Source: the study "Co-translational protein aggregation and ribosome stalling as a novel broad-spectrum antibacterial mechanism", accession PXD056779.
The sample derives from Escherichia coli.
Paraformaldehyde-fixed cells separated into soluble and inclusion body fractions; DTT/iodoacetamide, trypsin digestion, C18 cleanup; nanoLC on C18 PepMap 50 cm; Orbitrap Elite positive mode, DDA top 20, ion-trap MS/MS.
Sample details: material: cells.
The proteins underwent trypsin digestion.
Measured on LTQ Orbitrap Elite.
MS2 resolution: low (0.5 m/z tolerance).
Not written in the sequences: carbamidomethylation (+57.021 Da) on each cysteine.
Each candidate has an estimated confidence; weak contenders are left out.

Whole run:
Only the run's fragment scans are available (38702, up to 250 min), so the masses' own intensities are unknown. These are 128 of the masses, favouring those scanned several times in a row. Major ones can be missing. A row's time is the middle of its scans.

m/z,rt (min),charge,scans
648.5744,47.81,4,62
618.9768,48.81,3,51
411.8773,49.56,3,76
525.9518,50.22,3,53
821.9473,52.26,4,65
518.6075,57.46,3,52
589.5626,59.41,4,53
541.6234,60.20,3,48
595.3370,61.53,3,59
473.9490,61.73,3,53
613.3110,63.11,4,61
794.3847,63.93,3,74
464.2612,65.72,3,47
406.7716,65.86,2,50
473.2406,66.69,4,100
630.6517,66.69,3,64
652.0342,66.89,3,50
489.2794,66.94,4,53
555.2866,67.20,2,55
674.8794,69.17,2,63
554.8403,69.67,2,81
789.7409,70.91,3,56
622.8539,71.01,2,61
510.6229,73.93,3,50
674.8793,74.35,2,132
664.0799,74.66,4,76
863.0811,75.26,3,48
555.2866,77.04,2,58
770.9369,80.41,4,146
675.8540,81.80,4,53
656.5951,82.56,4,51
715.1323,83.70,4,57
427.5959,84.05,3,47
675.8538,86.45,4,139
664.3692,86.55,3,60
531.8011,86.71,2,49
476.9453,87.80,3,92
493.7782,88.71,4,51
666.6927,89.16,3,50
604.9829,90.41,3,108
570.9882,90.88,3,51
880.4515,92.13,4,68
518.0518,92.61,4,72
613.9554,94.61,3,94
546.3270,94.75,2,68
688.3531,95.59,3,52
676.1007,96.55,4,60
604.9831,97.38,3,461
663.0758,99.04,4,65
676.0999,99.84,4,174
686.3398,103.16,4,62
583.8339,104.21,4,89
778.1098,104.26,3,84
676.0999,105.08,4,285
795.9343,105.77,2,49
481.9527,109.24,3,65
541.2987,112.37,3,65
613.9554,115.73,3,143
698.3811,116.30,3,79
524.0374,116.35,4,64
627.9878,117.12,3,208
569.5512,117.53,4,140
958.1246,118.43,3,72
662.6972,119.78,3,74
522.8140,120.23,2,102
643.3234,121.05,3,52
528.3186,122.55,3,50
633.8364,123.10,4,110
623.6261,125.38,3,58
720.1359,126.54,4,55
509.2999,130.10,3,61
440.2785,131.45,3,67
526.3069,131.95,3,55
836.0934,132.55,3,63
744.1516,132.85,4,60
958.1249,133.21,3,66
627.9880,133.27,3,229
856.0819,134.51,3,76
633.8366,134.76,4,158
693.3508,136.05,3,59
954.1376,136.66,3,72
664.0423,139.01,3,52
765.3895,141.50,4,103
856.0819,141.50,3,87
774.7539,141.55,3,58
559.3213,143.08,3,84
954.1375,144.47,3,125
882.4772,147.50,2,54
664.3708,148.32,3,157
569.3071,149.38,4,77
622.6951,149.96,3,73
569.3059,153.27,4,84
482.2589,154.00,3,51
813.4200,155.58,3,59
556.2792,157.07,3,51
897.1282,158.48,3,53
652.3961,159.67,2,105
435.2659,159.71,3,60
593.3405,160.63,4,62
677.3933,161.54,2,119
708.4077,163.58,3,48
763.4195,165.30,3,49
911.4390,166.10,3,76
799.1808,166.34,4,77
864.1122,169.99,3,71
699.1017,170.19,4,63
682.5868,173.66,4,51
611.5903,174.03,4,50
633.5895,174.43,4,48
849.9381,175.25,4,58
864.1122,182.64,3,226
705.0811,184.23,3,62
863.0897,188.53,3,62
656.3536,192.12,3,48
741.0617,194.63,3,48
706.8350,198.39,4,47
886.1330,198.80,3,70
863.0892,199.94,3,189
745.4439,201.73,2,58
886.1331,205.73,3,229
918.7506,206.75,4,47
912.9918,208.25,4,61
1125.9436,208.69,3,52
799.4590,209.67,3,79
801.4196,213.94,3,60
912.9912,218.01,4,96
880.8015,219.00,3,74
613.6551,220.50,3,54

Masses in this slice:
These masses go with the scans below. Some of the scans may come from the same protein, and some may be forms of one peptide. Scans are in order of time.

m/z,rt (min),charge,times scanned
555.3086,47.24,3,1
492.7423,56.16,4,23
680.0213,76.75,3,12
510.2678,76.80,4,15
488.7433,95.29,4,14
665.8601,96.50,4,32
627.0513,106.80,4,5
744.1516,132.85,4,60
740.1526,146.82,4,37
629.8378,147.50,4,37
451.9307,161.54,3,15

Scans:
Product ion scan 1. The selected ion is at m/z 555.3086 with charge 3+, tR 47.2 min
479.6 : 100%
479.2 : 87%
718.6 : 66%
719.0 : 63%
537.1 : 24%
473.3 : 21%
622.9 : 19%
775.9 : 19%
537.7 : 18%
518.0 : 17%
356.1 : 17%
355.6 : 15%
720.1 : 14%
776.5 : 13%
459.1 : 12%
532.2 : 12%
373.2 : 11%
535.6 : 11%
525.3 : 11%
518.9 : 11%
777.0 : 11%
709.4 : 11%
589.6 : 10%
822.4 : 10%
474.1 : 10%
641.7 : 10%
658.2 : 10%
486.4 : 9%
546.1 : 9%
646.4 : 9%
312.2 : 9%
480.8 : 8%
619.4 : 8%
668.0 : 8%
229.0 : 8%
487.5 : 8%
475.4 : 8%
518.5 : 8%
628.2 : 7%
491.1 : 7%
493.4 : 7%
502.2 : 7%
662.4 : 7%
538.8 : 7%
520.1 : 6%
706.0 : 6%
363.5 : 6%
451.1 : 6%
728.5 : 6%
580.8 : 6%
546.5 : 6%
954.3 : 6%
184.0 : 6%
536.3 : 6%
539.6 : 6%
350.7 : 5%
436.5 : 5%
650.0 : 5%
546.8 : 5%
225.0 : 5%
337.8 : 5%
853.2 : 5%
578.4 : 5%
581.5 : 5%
Assignment: IDPTRLEESHIVVR
Probability: 99%
Protein: Alpha-galactosidase (melA, P06720)
Fragment assignments: 229.0: b(2) | 312.2: y(5)(2+) | 356.1: y(3)-NH3 or y(6)(2+) | 373.2: y(3) | 479.6: y(12)(3+) | 486.4: y(4) | 518.0: y(13)(3+) | 589.6: b(10)(2+) | 619.4: y(10)(2+) | 646.4: b(11)(2+) | 709.4: y(12)-H2O(2+) | 718.6: y(12)(2+) | 775.9: y(13)(2+)

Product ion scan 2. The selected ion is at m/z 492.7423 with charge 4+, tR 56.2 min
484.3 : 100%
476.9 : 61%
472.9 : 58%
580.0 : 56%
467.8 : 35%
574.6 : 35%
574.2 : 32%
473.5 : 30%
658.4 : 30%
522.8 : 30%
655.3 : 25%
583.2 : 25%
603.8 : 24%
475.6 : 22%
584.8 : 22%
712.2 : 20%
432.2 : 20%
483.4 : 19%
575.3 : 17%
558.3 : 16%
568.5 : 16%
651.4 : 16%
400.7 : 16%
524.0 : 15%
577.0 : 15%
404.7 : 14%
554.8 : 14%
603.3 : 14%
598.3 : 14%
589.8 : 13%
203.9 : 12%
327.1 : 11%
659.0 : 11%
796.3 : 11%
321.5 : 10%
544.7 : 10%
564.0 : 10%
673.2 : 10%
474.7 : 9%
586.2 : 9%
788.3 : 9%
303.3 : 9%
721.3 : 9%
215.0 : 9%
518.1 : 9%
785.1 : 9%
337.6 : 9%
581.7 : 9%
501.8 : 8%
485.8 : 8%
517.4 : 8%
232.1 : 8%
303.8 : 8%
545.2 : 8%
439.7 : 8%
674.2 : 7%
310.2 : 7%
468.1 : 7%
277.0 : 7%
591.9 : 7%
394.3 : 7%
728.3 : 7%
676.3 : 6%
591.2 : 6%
Assignment: CAGINHM(ox)AFYLELERK
Probability: 99%
Protein: Alpha-galactosidase (melA, P06720)
Fragment assignments: 232.1: b(2) | 303.3: y(2) | 327.1: b(6)(2+) | 394.3: y(6)(2+) | 400.7: b(7)(2+) | 432.2: y(3) | 545.2: y(4) | 580.0: y(14)(3+) | 584.8: y(9)(2+) | 591.2: b(10)(2+) | 658.4: y(10)(2+) | 712.2: b(12)(2+)

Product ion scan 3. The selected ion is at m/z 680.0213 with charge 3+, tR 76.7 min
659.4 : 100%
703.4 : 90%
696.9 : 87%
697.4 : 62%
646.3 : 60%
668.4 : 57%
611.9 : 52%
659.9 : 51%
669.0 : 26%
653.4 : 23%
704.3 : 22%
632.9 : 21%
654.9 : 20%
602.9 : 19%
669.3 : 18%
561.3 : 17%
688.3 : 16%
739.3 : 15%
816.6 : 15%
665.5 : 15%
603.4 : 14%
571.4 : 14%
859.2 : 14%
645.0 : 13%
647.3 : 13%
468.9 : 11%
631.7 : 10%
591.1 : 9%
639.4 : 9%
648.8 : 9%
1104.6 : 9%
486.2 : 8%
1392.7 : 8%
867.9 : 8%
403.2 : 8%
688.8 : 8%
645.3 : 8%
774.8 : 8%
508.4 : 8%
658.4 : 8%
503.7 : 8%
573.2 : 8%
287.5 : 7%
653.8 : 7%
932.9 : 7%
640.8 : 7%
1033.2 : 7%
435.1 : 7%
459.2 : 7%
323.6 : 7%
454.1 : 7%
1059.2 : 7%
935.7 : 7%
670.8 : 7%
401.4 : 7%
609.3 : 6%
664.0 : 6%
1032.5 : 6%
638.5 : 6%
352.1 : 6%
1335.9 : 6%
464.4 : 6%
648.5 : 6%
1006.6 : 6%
Assignment: RHGLEQTIADTLGPGGIM(ox)R
Probability: 99%
Protein: Alpha-galactosidase (melA, P06720)
Fragment assignments: 323.6: y(6)(2+) | 435.1: y(3) | 464.4: b(4) | 561.3: b(10)(2+) | 602.9: b(11)-H2O(2+) | 611.9: b(11)(2+) | 646.3: y(6) | 647.3: y(6) iso1 | 659.4: y(13)(2+) | 668.4: b(12)(2+) | 696.9: b(13)(2+) | 703.4: y(7) | 704.3: y(7) iso1 | 816.6: y(8) | 859.2: b(17)(2+) | 935.7: b(8) | 1006.6: b(9) | 1032.5: y(10) | 1335.9: b(12) | 1392.7: b(13)

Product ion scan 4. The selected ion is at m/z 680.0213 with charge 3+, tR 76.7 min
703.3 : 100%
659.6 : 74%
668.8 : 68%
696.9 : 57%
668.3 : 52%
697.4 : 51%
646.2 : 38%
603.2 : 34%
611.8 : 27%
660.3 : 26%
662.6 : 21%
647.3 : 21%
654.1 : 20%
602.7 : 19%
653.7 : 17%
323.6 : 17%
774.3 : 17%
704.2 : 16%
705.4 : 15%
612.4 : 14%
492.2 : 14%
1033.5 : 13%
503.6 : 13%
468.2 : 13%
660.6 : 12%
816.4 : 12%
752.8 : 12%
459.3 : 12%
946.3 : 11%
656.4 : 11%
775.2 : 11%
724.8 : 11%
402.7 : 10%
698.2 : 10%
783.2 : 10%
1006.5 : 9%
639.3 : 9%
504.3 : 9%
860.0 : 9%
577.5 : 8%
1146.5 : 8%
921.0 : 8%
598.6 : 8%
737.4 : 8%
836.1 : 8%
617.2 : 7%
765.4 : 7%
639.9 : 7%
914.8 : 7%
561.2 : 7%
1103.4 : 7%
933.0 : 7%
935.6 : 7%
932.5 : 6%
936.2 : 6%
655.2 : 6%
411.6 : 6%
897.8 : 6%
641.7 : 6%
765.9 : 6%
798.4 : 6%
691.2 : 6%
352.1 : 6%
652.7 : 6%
The same precursor as scan 3 and at about the same time. The peaks in common include that scan's b(11)(2+), b(12)(2+), b(13)(2+), y(6), y(6)(2+), y(7), y(8) and y(13)(2+).
Assignment: RHGLEQTIADTLGPGGIM(ox)R
Probability: 99%
Protein: Alpha-galactosidase (melA, P06720)
Fragment assignments: 323.6: y(6)(2+) | 411.6: b(7)(2+) | 459.3: y(9)(2+) | 468.2: b(8)(2+) | 492.2: y(4) | 503.6: b(9)(2+) | 561.2: b(10)(2+) | 603.2: b(11)-H2O(2+) or b(11)-NH3(2+) | 611.8: b(11)(2+) | 646.2: y(6) | 647.3: y(6) iso1 | 659.6: y(13)(2+) | 668.8: b(12)(2+) | 696.9: b(13)(2+) | 703.3: y(7) | 704.2: y(7) iso1 | 774.3: b(15)(2+) | 798.4: y(8)-H2O | 816.4: y(8) | 935.6: b(8) | 1006.5: b(9) | 1103.4: y(11)

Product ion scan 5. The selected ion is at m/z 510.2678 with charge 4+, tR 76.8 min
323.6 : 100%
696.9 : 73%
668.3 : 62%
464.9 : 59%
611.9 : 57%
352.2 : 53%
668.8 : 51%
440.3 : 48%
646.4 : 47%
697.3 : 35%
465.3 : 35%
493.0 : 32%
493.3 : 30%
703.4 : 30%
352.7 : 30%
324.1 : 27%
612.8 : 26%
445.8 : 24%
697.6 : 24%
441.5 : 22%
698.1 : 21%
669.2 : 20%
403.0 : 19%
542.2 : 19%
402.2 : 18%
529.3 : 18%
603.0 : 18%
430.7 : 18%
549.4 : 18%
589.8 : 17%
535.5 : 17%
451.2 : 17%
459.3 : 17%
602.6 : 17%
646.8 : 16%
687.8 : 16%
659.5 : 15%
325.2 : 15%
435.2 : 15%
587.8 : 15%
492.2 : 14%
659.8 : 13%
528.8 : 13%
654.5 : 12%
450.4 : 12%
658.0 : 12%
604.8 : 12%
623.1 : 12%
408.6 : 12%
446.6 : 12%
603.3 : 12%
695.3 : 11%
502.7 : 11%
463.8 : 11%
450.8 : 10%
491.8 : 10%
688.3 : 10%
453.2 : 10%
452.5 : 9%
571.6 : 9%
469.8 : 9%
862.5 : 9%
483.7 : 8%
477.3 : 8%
Same neutral mass as scan 3, in a different charge state and at about the same time. Recurring here: that scan's b(11)(2+), b(12)(2+), b(13)(2+), y(3), y(6) and y(7).
Assignment: RHGLEQTIADTLGPGGIM(ox)R
Probability: 99%
Protein: Alpha-galactosidase (melA, P06720)
Fragment assignments: 435.2: y(3) | 492.2: y(4) | 549.4: y(5) | 611.9: b(11)(2+) | 646.4: y(6) | 659.5: y(13)(2+) or b(12)-H2O(2+) | 668.3: b(12)(2+) | 696.9: b(13)(2+) | 703.4: y(7)

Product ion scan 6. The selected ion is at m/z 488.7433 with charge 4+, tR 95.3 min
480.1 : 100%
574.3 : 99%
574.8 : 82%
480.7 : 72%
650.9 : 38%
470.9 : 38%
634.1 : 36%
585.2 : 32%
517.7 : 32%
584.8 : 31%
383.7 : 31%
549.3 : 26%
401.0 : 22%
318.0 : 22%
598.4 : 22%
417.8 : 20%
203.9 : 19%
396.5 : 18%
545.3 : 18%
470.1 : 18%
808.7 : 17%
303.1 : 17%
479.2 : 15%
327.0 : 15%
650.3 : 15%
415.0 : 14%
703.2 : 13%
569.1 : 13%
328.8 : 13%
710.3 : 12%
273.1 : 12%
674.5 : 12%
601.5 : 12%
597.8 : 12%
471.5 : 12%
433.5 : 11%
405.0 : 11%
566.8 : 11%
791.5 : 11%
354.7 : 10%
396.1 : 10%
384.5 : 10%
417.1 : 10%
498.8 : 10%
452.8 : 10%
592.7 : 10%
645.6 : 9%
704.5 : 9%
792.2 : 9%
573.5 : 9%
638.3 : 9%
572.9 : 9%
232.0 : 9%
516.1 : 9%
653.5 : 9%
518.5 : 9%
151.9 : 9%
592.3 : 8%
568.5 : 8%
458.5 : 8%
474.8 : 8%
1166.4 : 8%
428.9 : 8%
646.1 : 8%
Relative to scan 2, the neutral mass is about 16.00 Da lighter. Recurring here: scan 2's b(2), y(2), y(4) and y(9)(2+). Shifted by that mass, divided by the ion's charge: that scan's b(12)(2+) to 704.5, y(10)(2+) to 650.3.
Assignment: CAGINHMAFYLELERK
Probability: 99%
Protein: Alpha-galactosidase (melA, P06720)
Fragment assignments: 232.0: b(2) | 273.1: y(4)(2+) | 303.1: y(2) | 480.1: y(11)(3+) | 516.1: b(5) | 517.7: y(12)(3+) | 545.3: y(4) | 549.3: y(8)(2+) | 574.3: b(10)-H2O(2+) or y(14)(3+) | 585.2: y(9)(2+) | 650.3: y(10)(2+) | 653.5: b(6) | 674.5: y(5) | 704.5: b(12)(2+)

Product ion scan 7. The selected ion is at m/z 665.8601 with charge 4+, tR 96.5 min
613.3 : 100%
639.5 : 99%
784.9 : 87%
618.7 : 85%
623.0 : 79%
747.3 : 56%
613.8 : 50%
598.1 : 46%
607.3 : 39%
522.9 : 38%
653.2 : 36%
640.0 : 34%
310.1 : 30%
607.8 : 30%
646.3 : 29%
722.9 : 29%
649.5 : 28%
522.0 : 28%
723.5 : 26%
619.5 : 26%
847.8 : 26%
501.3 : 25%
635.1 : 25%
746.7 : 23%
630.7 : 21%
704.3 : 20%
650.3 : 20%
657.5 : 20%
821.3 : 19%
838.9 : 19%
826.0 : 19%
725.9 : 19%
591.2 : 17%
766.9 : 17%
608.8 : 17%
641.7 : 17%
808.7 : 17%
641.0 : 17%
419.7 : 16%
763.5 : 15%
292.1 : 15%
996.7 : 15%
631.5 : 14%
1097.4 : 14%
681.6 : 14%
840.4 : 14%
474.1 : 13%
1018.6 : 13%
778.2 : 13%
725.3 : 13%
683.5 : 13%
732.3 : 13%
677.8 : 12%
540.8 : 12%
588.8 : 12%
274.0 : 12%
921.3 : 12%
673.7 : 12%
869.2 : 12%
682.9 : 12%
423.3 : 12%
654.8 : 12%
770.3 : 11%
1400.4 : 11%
Assignment: TAHIALM(ox)DIDPTRLEESHIVVRK
Probability: 99%
Protein: Alpha-galactosidase (melA, P06720)
Fragment assignments: 292.1: b(3)-H2O | 310.1: b(3) | 419.7: y(7)(2+) | 423.3: b(4) | 501.3: y(4) | 588.8: b(11)-H2O(2+) | 598.1: b(11)(2+) or y(15)(3+) | 607.3: b(6) | 639.5: b(12)-H2O(2+) | 683.5: y(11)(2+) | 784.9: y(20)(3+) | 840.4: y(14)(2+) | 847.8: b(15)(2+) or y(22)-H2O(3+) | 1097.4: b(10)

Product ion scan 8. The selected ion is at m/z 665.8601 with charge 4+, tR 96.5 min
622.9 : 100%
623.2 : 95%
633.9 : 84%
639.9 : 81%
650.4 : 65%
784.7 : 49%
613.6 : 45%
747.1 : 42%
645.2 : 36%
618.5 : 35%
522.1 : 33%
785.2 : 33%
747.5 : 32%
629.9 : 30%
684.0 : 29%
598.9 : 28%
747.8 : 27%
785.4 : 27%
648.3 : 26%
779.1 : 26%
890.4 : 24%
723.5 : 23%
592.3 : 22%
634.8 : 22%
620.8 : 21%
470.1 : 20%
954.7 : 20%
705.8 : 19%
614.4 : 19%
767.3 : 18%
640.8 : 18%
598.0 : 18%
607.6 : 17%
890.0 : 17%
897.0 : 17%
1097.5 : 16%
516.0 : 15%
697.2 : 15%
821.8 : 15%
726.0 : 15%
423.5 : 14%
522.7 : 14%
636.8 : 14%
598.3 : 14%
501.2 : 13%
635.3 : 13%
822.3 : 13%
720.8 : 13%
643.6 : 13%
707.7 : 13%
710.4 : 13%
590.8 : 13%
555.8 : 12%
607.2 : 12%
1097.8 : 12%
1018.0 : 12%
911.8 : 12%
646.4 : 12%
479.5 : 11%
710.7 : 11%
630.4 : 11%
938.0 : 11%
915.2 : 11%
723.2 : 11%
The same precursor as scan 7 and at about the same time. Recurring here: scan 7's b(10), y(4) and y(20)(3+).
Assignment: TAHIALM(ox)DIDPTRLEESHIVVRK
Probability: 99%
Protein: Alpha-galactosidase (melA, P06720)
Fragment assignments: 501.2: y(4) | 522.1: y(13)(3+) | 648.3: b(12)(2+) | 747.1: y(19)(3+) | 784.7: y(20)(3+) | 1097.5: b(10)

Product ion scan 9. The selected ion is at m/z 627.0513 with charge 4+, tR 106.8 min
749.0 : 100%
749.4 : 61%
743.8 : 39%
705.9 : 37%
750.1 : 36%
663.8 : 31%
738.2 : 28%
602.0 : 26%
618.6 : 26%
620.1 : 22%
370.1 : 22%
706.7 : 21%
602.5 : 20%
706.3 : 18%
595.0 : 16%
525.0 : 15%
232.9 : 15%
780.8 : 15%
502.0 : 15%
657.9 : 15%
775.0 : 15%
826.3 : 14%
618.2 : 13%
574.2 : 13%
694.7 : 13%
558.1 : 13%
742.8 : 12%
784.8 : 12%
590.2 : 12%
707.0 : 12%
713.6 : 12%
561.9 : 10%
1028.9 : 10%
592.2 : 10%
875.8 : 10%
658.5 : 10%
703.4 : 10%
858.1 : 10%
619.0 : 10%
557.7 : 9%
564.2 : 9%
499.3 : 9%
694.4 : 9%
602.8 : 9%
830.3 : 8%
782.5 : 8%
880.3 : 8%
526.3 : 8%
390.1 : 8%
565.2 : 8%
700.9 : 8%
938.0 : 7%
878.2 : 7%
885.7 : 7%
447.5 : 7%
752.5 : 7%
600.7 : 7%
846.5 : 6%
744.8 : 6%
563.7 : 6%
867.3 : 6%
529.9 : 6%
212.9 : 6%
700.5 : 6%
Assignment: CVEQLAN(deam)WHKELEEYKNASR
Probability: 55%
Lower-ranked matches: CVEQ(deam)LANWHKELEEYKNASR 25%
Protein: a variant or close relative of Alpha-galactosidase (melA, P06720), if the peptide is right
Fragment assignments for the first candidate: 564.2: y(13)(3+) | 590.2: b(14)(3+) | 663.8: y(16)(3+) | 749.0: b(18)(3+) | 749.4: y(18)(3+) | 752.5: y(12)(2+) | 782.5: y(19)(3+) | 867.3: y(7)

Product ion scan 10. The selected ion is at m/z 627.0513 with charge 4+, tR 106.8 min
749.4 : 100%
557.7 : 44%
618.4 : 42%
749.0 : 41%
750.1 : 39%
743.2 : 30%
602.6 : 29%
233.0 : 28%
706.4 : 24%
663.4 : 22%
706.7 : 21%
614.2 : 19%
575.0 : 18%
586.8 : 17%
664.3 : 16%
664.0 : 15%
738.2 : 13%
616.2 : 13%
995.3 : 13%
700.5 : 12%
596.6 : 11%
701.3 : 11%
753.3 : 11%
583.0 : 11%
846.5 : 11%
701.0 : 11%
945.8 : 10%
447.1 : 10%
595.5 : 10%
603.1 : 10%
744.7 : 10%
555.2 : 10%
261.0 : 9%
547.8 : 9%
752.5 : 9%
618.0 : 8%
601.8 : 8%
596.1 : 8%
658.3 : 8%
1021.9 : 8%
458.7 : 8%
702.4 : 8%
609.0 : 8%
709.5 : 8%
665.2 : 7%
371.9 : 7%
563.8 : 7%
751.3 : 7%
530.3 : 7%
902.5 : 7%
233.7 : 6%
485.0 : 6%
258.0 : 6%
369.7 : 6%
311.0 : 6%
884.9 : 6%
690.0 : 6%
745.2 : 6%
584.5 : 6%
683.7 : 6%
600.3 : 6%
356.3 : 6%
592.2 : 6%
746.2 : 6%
Assignment: CVEQ(deam)LANWHKELEEYKNASR
Probability: 60%
Lower-ranked matches: CVEQLAN(deam)WHKELEEYKNASR 20%
Protein: a variant or close relative of Alpha-galactosidase (melA, P06720), if the peptide is right
Fragment assignments for the first candidate: 369.7: y(6)(2+) | 447.1: y(4) | 614.2: b(5)-NH3 | 683.7: y(11)(2+) | 690.0: b(11)-H2O(2+) | 738.2: y(6) | 749.0: b(18)(3+) | 749.4: y(18)(3+) | 752.5: y(12)(2+) | 902.5: y(14)(2+)

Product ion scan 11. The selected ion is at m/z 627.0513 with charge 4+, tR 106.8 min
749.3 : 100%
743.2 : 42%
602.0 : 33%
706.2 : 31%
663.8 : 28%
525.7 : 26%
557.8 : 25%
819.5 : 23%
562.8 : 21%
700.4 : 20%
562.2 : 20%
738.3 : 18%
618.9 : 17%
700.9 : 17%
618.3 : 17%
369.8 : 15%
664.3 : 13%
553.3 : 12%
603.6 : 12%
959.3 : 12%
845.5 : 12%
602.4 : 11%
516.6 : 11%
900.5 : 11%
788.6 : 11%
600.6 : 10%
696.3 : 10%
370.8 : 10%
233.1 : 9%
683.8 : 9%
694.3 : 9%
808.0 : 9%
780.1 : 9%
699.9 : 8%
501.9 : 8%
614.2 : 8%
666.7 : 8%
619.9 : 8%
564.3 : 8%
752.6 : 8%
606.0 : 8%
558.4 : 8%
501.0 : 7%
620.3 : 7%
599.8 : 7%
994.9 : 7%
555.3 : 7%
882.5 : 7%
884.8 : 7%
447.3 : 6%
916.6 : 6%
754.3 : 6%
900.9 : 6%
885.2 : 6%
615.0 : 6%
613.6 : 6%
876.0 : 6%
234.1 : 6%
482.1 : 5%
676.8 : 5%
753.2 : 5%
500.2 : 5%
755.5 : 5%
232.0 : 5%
Assignment: CVEQ(deam)LANWHKELEEYKNASR
Probability: 45%
Lower-ranked matches: CVEQLAN(deam)WHKELEEYKNASR 45%
Protein: a variant or close relative of Alpha-galactosidase (melA, P06720)
Fragment assignments for the first candidate: 232.0: a(2) | 369.8: y(6)(2+) | 447.3: y(4) | 500.2: b(4)-H2O | 555.3: y(9)(2+) | 602.0: y(14)(3+) | 614.2: b(5)-NH3 | 683.8: y(11)(2+) | 706.2: y(17)(3+) | 738.3: y(6) | 752.6: y(12)(2+) | 845.5: y(13)(2+)

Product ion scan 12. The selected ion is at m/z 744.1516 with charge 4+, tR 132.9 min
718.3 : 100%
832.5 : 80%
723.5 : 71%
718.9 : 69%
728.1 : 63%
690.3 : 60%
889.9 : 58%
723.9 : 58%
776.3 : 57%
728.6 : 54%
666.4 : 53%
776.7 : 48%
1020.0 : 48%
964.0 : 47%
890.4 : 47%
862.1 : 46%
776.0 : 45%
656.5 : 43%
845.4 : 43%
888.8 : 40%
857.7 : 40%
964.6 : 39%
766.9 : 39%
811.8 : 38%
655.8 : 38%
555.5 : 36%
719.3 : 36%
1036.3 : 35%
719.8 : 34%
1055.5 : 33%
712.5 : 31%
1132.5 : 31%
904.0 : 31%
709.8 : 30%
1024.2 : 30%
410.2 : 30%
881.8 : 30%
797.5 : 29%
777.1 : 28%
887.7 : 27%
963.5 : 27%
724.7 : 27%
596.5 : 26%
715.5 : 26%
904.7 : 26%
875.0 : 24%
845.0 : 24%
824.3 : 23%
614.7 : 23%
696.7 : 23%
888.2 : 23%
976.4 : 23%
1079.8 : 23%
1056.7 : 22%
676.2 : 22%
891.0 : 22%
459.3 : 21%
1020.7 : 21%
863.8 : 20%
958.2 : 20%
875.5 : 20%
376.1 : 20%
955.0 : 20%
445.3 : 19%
Assignment: EALKTAHIALM(ox)DIDPTRLEESHIVVR
Probability: 90%
Protein: Alpha-galactosidase (melA, P06720)
Fragment assignments: 555.5: y(14)(3+) | 655.8: b(12)(2+) | 712.5: b(13)(2+) or b(19)(3+) | 776.3: y(13)(2+) | 832.5: y(14)(2+) | 845.0: y(22)(3+) | 887.7: y(23)(3+) | 889.9: y(15)(2+) | 963.5: y(16)(2+) | 1020.0: y(17)(2+) | 1055.5: y(18)(2+) | 1132.5: b(20)(2+)

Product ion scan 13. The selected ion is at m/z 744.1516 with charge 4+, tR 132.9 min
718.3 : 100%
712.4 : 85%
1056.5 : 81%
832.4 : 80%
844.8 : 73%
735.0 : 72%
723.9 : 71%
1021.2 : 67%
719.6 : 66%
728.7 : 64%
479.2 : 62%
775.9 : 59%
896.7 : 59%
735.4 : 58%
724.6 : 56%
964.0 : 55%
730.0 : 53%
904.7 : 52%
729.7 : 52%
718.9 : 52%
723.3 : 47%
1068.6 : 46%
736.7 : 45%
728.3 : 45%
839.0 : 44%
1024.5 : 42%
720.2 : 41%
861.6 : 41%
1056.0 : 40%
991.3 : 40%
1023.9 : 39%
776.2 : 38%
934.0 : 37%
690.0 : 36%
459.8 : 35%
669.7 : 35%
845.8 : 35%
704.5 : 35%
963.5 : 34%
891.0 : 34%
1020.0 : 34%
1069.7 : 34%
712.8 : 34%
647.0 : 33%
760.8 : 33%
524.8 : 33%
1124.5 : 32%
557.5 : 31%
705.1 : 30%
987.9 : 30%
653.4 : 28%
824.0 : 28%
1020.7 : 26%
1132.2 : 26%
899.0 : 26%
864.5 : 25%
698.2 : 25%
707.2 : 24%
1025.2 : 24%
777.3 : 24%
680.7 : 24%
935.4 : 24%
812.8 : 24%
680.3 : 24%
The same precursor as scan 12 and at about the same time. The peaks in common include that scan's y(13)(2+), y(14)(2+), y(16)(2+) and y(17)(2+).
Assignment: EALKTAHIALM(ox)DIDPTRLEESHIVVR
Probability: 90%
Protein: Alpha-galactosidase (melA, P06720)
Fragment assignments: 680.7: y(17)(3+) | 712.4: b(13)(2+) | 775.9: y(13)(2+) | 832.4: y(14)(2+) | 864.5: b(8) | 935.4: b(9) | 964.0: y(16)(2+) | 1020.0: y(17)(2+) | 1056.0: y(18)(2+)

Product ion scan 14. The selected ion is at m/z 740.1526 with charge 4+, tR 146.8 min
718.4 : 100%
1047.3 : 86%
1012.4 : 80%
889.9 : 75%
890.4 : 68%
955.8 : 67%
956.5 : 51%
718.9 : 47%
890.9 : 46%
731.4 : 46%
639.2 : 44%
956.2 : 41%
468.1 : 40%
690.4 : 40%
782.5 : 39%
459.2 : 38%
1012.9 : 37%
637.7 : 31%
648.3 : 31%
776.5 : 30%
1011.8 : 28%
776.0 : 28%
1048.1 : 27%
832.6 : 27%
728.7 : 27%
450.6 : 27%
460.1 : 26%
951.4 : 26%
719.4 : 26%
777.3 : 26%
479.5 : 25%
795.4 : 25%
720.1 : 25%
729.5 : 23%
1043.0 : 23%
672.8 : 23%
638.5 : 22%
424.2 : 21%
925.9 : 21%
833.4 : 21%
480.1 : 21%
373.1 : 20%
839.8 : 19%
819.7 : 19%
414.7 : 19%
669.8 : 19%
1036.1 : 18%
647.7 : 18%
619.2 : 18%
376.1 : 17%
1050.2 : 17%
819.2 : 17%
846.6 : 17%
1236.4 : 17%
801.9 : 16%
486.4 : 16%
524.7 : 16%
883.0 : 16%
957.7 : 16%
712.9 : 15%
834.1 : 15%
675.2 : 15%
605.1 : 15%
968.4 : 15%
Compared with scan 12, the neutral mass is about 16.00 Da lighter. The peaks in common include that scan's y(13)(2+), y(14)(2+) and y(15)(2+). Shifted by that mass, divided by the ion's charge: scan 12's b(12)(2+) to 648.3, y(16)(2+) to 955.8, y(17)(2+) to 1012.4, y(18)(2+) to 1047.3.
Assignment: EALKTAHIALMDIDPTRLEESHIVVR
Probability: 99%
Protein: Alpha-galactosidase (melA, P06720)
Fragment assignments: 373.1: y(3) | 486.4: y(4) | 637.7: y(16)(3+) | 648.3: b(12)(2+) | 675.2: y(17)(3+) | 718.4: y(12)(2+) | 776.0: y(13)(2+) | 782.5: y(20)(3+) | 832.6: y(14)(2+) | 889.9: y(15)(2+) | 955.8: y(16)(2+) | 968.4: y(8) | 1012.4: y(17)(2+) | 1047.3: y(18)(2+)

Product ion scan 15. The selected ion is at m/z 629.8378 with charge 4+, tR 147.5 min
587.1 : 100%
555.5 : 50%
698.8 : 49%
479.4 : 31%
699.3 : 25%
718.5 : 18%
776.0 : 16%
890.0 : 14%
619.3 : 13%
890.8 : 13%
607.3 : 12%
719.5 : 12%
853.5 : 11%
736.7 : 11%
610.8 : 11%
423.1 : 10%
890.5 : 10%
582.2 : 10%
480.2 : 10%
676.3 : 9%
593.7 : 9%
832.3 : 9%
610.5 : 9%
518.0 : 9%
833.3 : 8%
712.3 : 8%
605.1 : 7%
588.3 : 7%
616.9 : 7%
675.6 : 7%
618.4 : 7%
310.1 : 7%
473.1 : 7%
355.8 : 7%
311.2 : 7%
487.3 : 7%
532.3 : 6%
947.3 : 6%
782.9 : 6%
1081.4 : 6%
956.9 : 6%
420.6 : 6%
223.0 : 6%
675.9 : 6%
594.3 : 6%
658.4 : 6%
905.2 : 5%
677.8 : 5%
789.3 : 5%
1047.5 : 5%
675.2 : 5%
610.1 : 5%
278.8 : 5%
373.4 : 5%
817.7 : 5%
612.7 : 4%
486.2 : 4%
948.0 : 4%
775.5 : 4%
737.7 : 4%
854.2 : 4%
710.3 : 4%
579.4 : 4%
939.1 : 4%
Relative to scan 14, the neutral mass is about 441.26 Da lighter. Shared peaks include that scan's y(3), y(4), y(13)(2+), y(14)(2+), y(15)(2+) and y(18)(2+).
Assignment: TAHIALMDIDPTRLEESHIVVR
Probability: 99%
Protein: Alpha-galactosidase (melA, P06720)
Fragment assignments: 310.1: b(3) | 373.4: y(3) | 423.1: b(4) | 479.4: y(12)(3+) or b(13)(3+) | 486.2: y(4) | 518.0: y(13)(3+) | 555.5: y(14)(3+) | 593.7: y(15)(3+) | 607.3: b(6) | 619.3: y(10)(2+) | 698.8: y(18)(3+) | 718.5: b(13)(2+) or y(12)(2+) | 736.7: y(19)(3+) | 776.0: y(13)(2+) | 832.3: y(14)(2+) | 853.5: b(8) | 890.0: y(15)(2+) | 1047.5: y(18)(2+)

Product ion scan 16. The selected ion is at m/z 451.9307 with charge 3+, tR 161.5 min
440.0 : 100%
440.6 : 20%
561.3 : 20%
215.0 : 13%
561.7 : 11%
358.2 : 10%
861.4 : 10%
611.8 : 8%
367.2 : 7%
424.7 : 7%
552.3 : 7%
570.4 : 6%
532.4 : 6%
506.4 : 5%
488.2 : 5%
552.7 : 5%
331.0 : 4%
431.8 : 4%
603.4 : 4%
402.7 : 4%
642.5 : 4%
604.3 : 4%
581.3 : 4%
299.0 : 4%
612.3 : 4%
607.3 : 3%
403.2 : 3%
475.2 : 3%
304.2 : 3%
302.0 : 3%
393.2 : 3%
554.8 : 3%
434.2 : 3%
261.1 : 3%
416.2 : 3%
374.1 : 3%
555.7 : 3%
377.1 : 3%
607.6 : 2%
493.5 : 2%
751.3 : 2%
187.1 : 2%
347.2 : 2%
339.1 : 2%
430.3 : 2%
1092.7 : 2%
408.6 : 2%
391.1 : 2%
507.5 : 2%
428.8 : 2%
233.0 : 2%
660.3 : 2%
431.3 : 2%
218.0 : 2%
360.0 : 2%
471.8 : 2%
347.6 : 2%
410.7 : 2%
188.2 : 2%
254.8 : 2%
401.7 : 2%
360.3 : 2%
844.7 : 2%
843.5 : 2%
Assignment: ITFIGAGSTIFVK
Probability: 99%
Protein: Alpha-galactosidase (melA, P06720)
Fragment assignments: 215.0: b(2) | 393.2: y(3) | 440.0: y(9)(2+) | 506.4: y(4) | 507.5: y(4) iso1 | 532.4: b(5) | 554.8: b(11)(2+) | 561.3: y(11)-H2O(2+) | 570.4: y(11)(2+) | 603.4: b(6) | 607.3: y(5) | 751.3: y(7) | 861.4: y(9)-H2O

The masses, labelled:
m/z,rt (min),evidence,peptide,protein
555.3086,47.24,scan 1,IDPTRLEESHIVVR,melA
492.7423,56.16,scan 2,CAGINHM(ox)AFYLELERK,melA
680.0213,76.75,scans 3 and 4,RHGLEQTIADTLGPGGIM(ox)R,melA
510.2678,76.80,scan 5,RHGLEQTIADTLGPGGIM(ox)R,melA
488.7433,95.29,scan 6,CAGINHMAFYLELERK,melA
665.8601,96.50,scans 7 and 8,TAHIALM(ox)DIDPTRLEESHIVVRK,melA
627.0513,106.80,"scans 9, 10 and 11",CVEQ(deam)LANWHKELEEYKNASR (uncertain),"a variant or close relative of melA, if the peptide is right"
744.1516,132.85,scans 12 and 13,EALKTAHIALM(ox)DIDPTRLEESHIVVR,melA
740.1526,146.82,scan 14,EALKTAHIALMDIDPTRLEESHIVVR,melA
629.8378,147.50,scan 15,TAHIALMDIDPTRLEESHIVVR,melA
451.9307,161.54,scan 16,ITFIGAGSTIFVK,melA

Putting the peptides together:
- Scans 1, 2, 3, 4, 5, 6, 7, 8, 11, 12, 13, 14, 15 and 16: 8 peptides of Alpha-galactosidase (melA, P06720) or of its close relatives. Scans 9 and 10 may belong here too.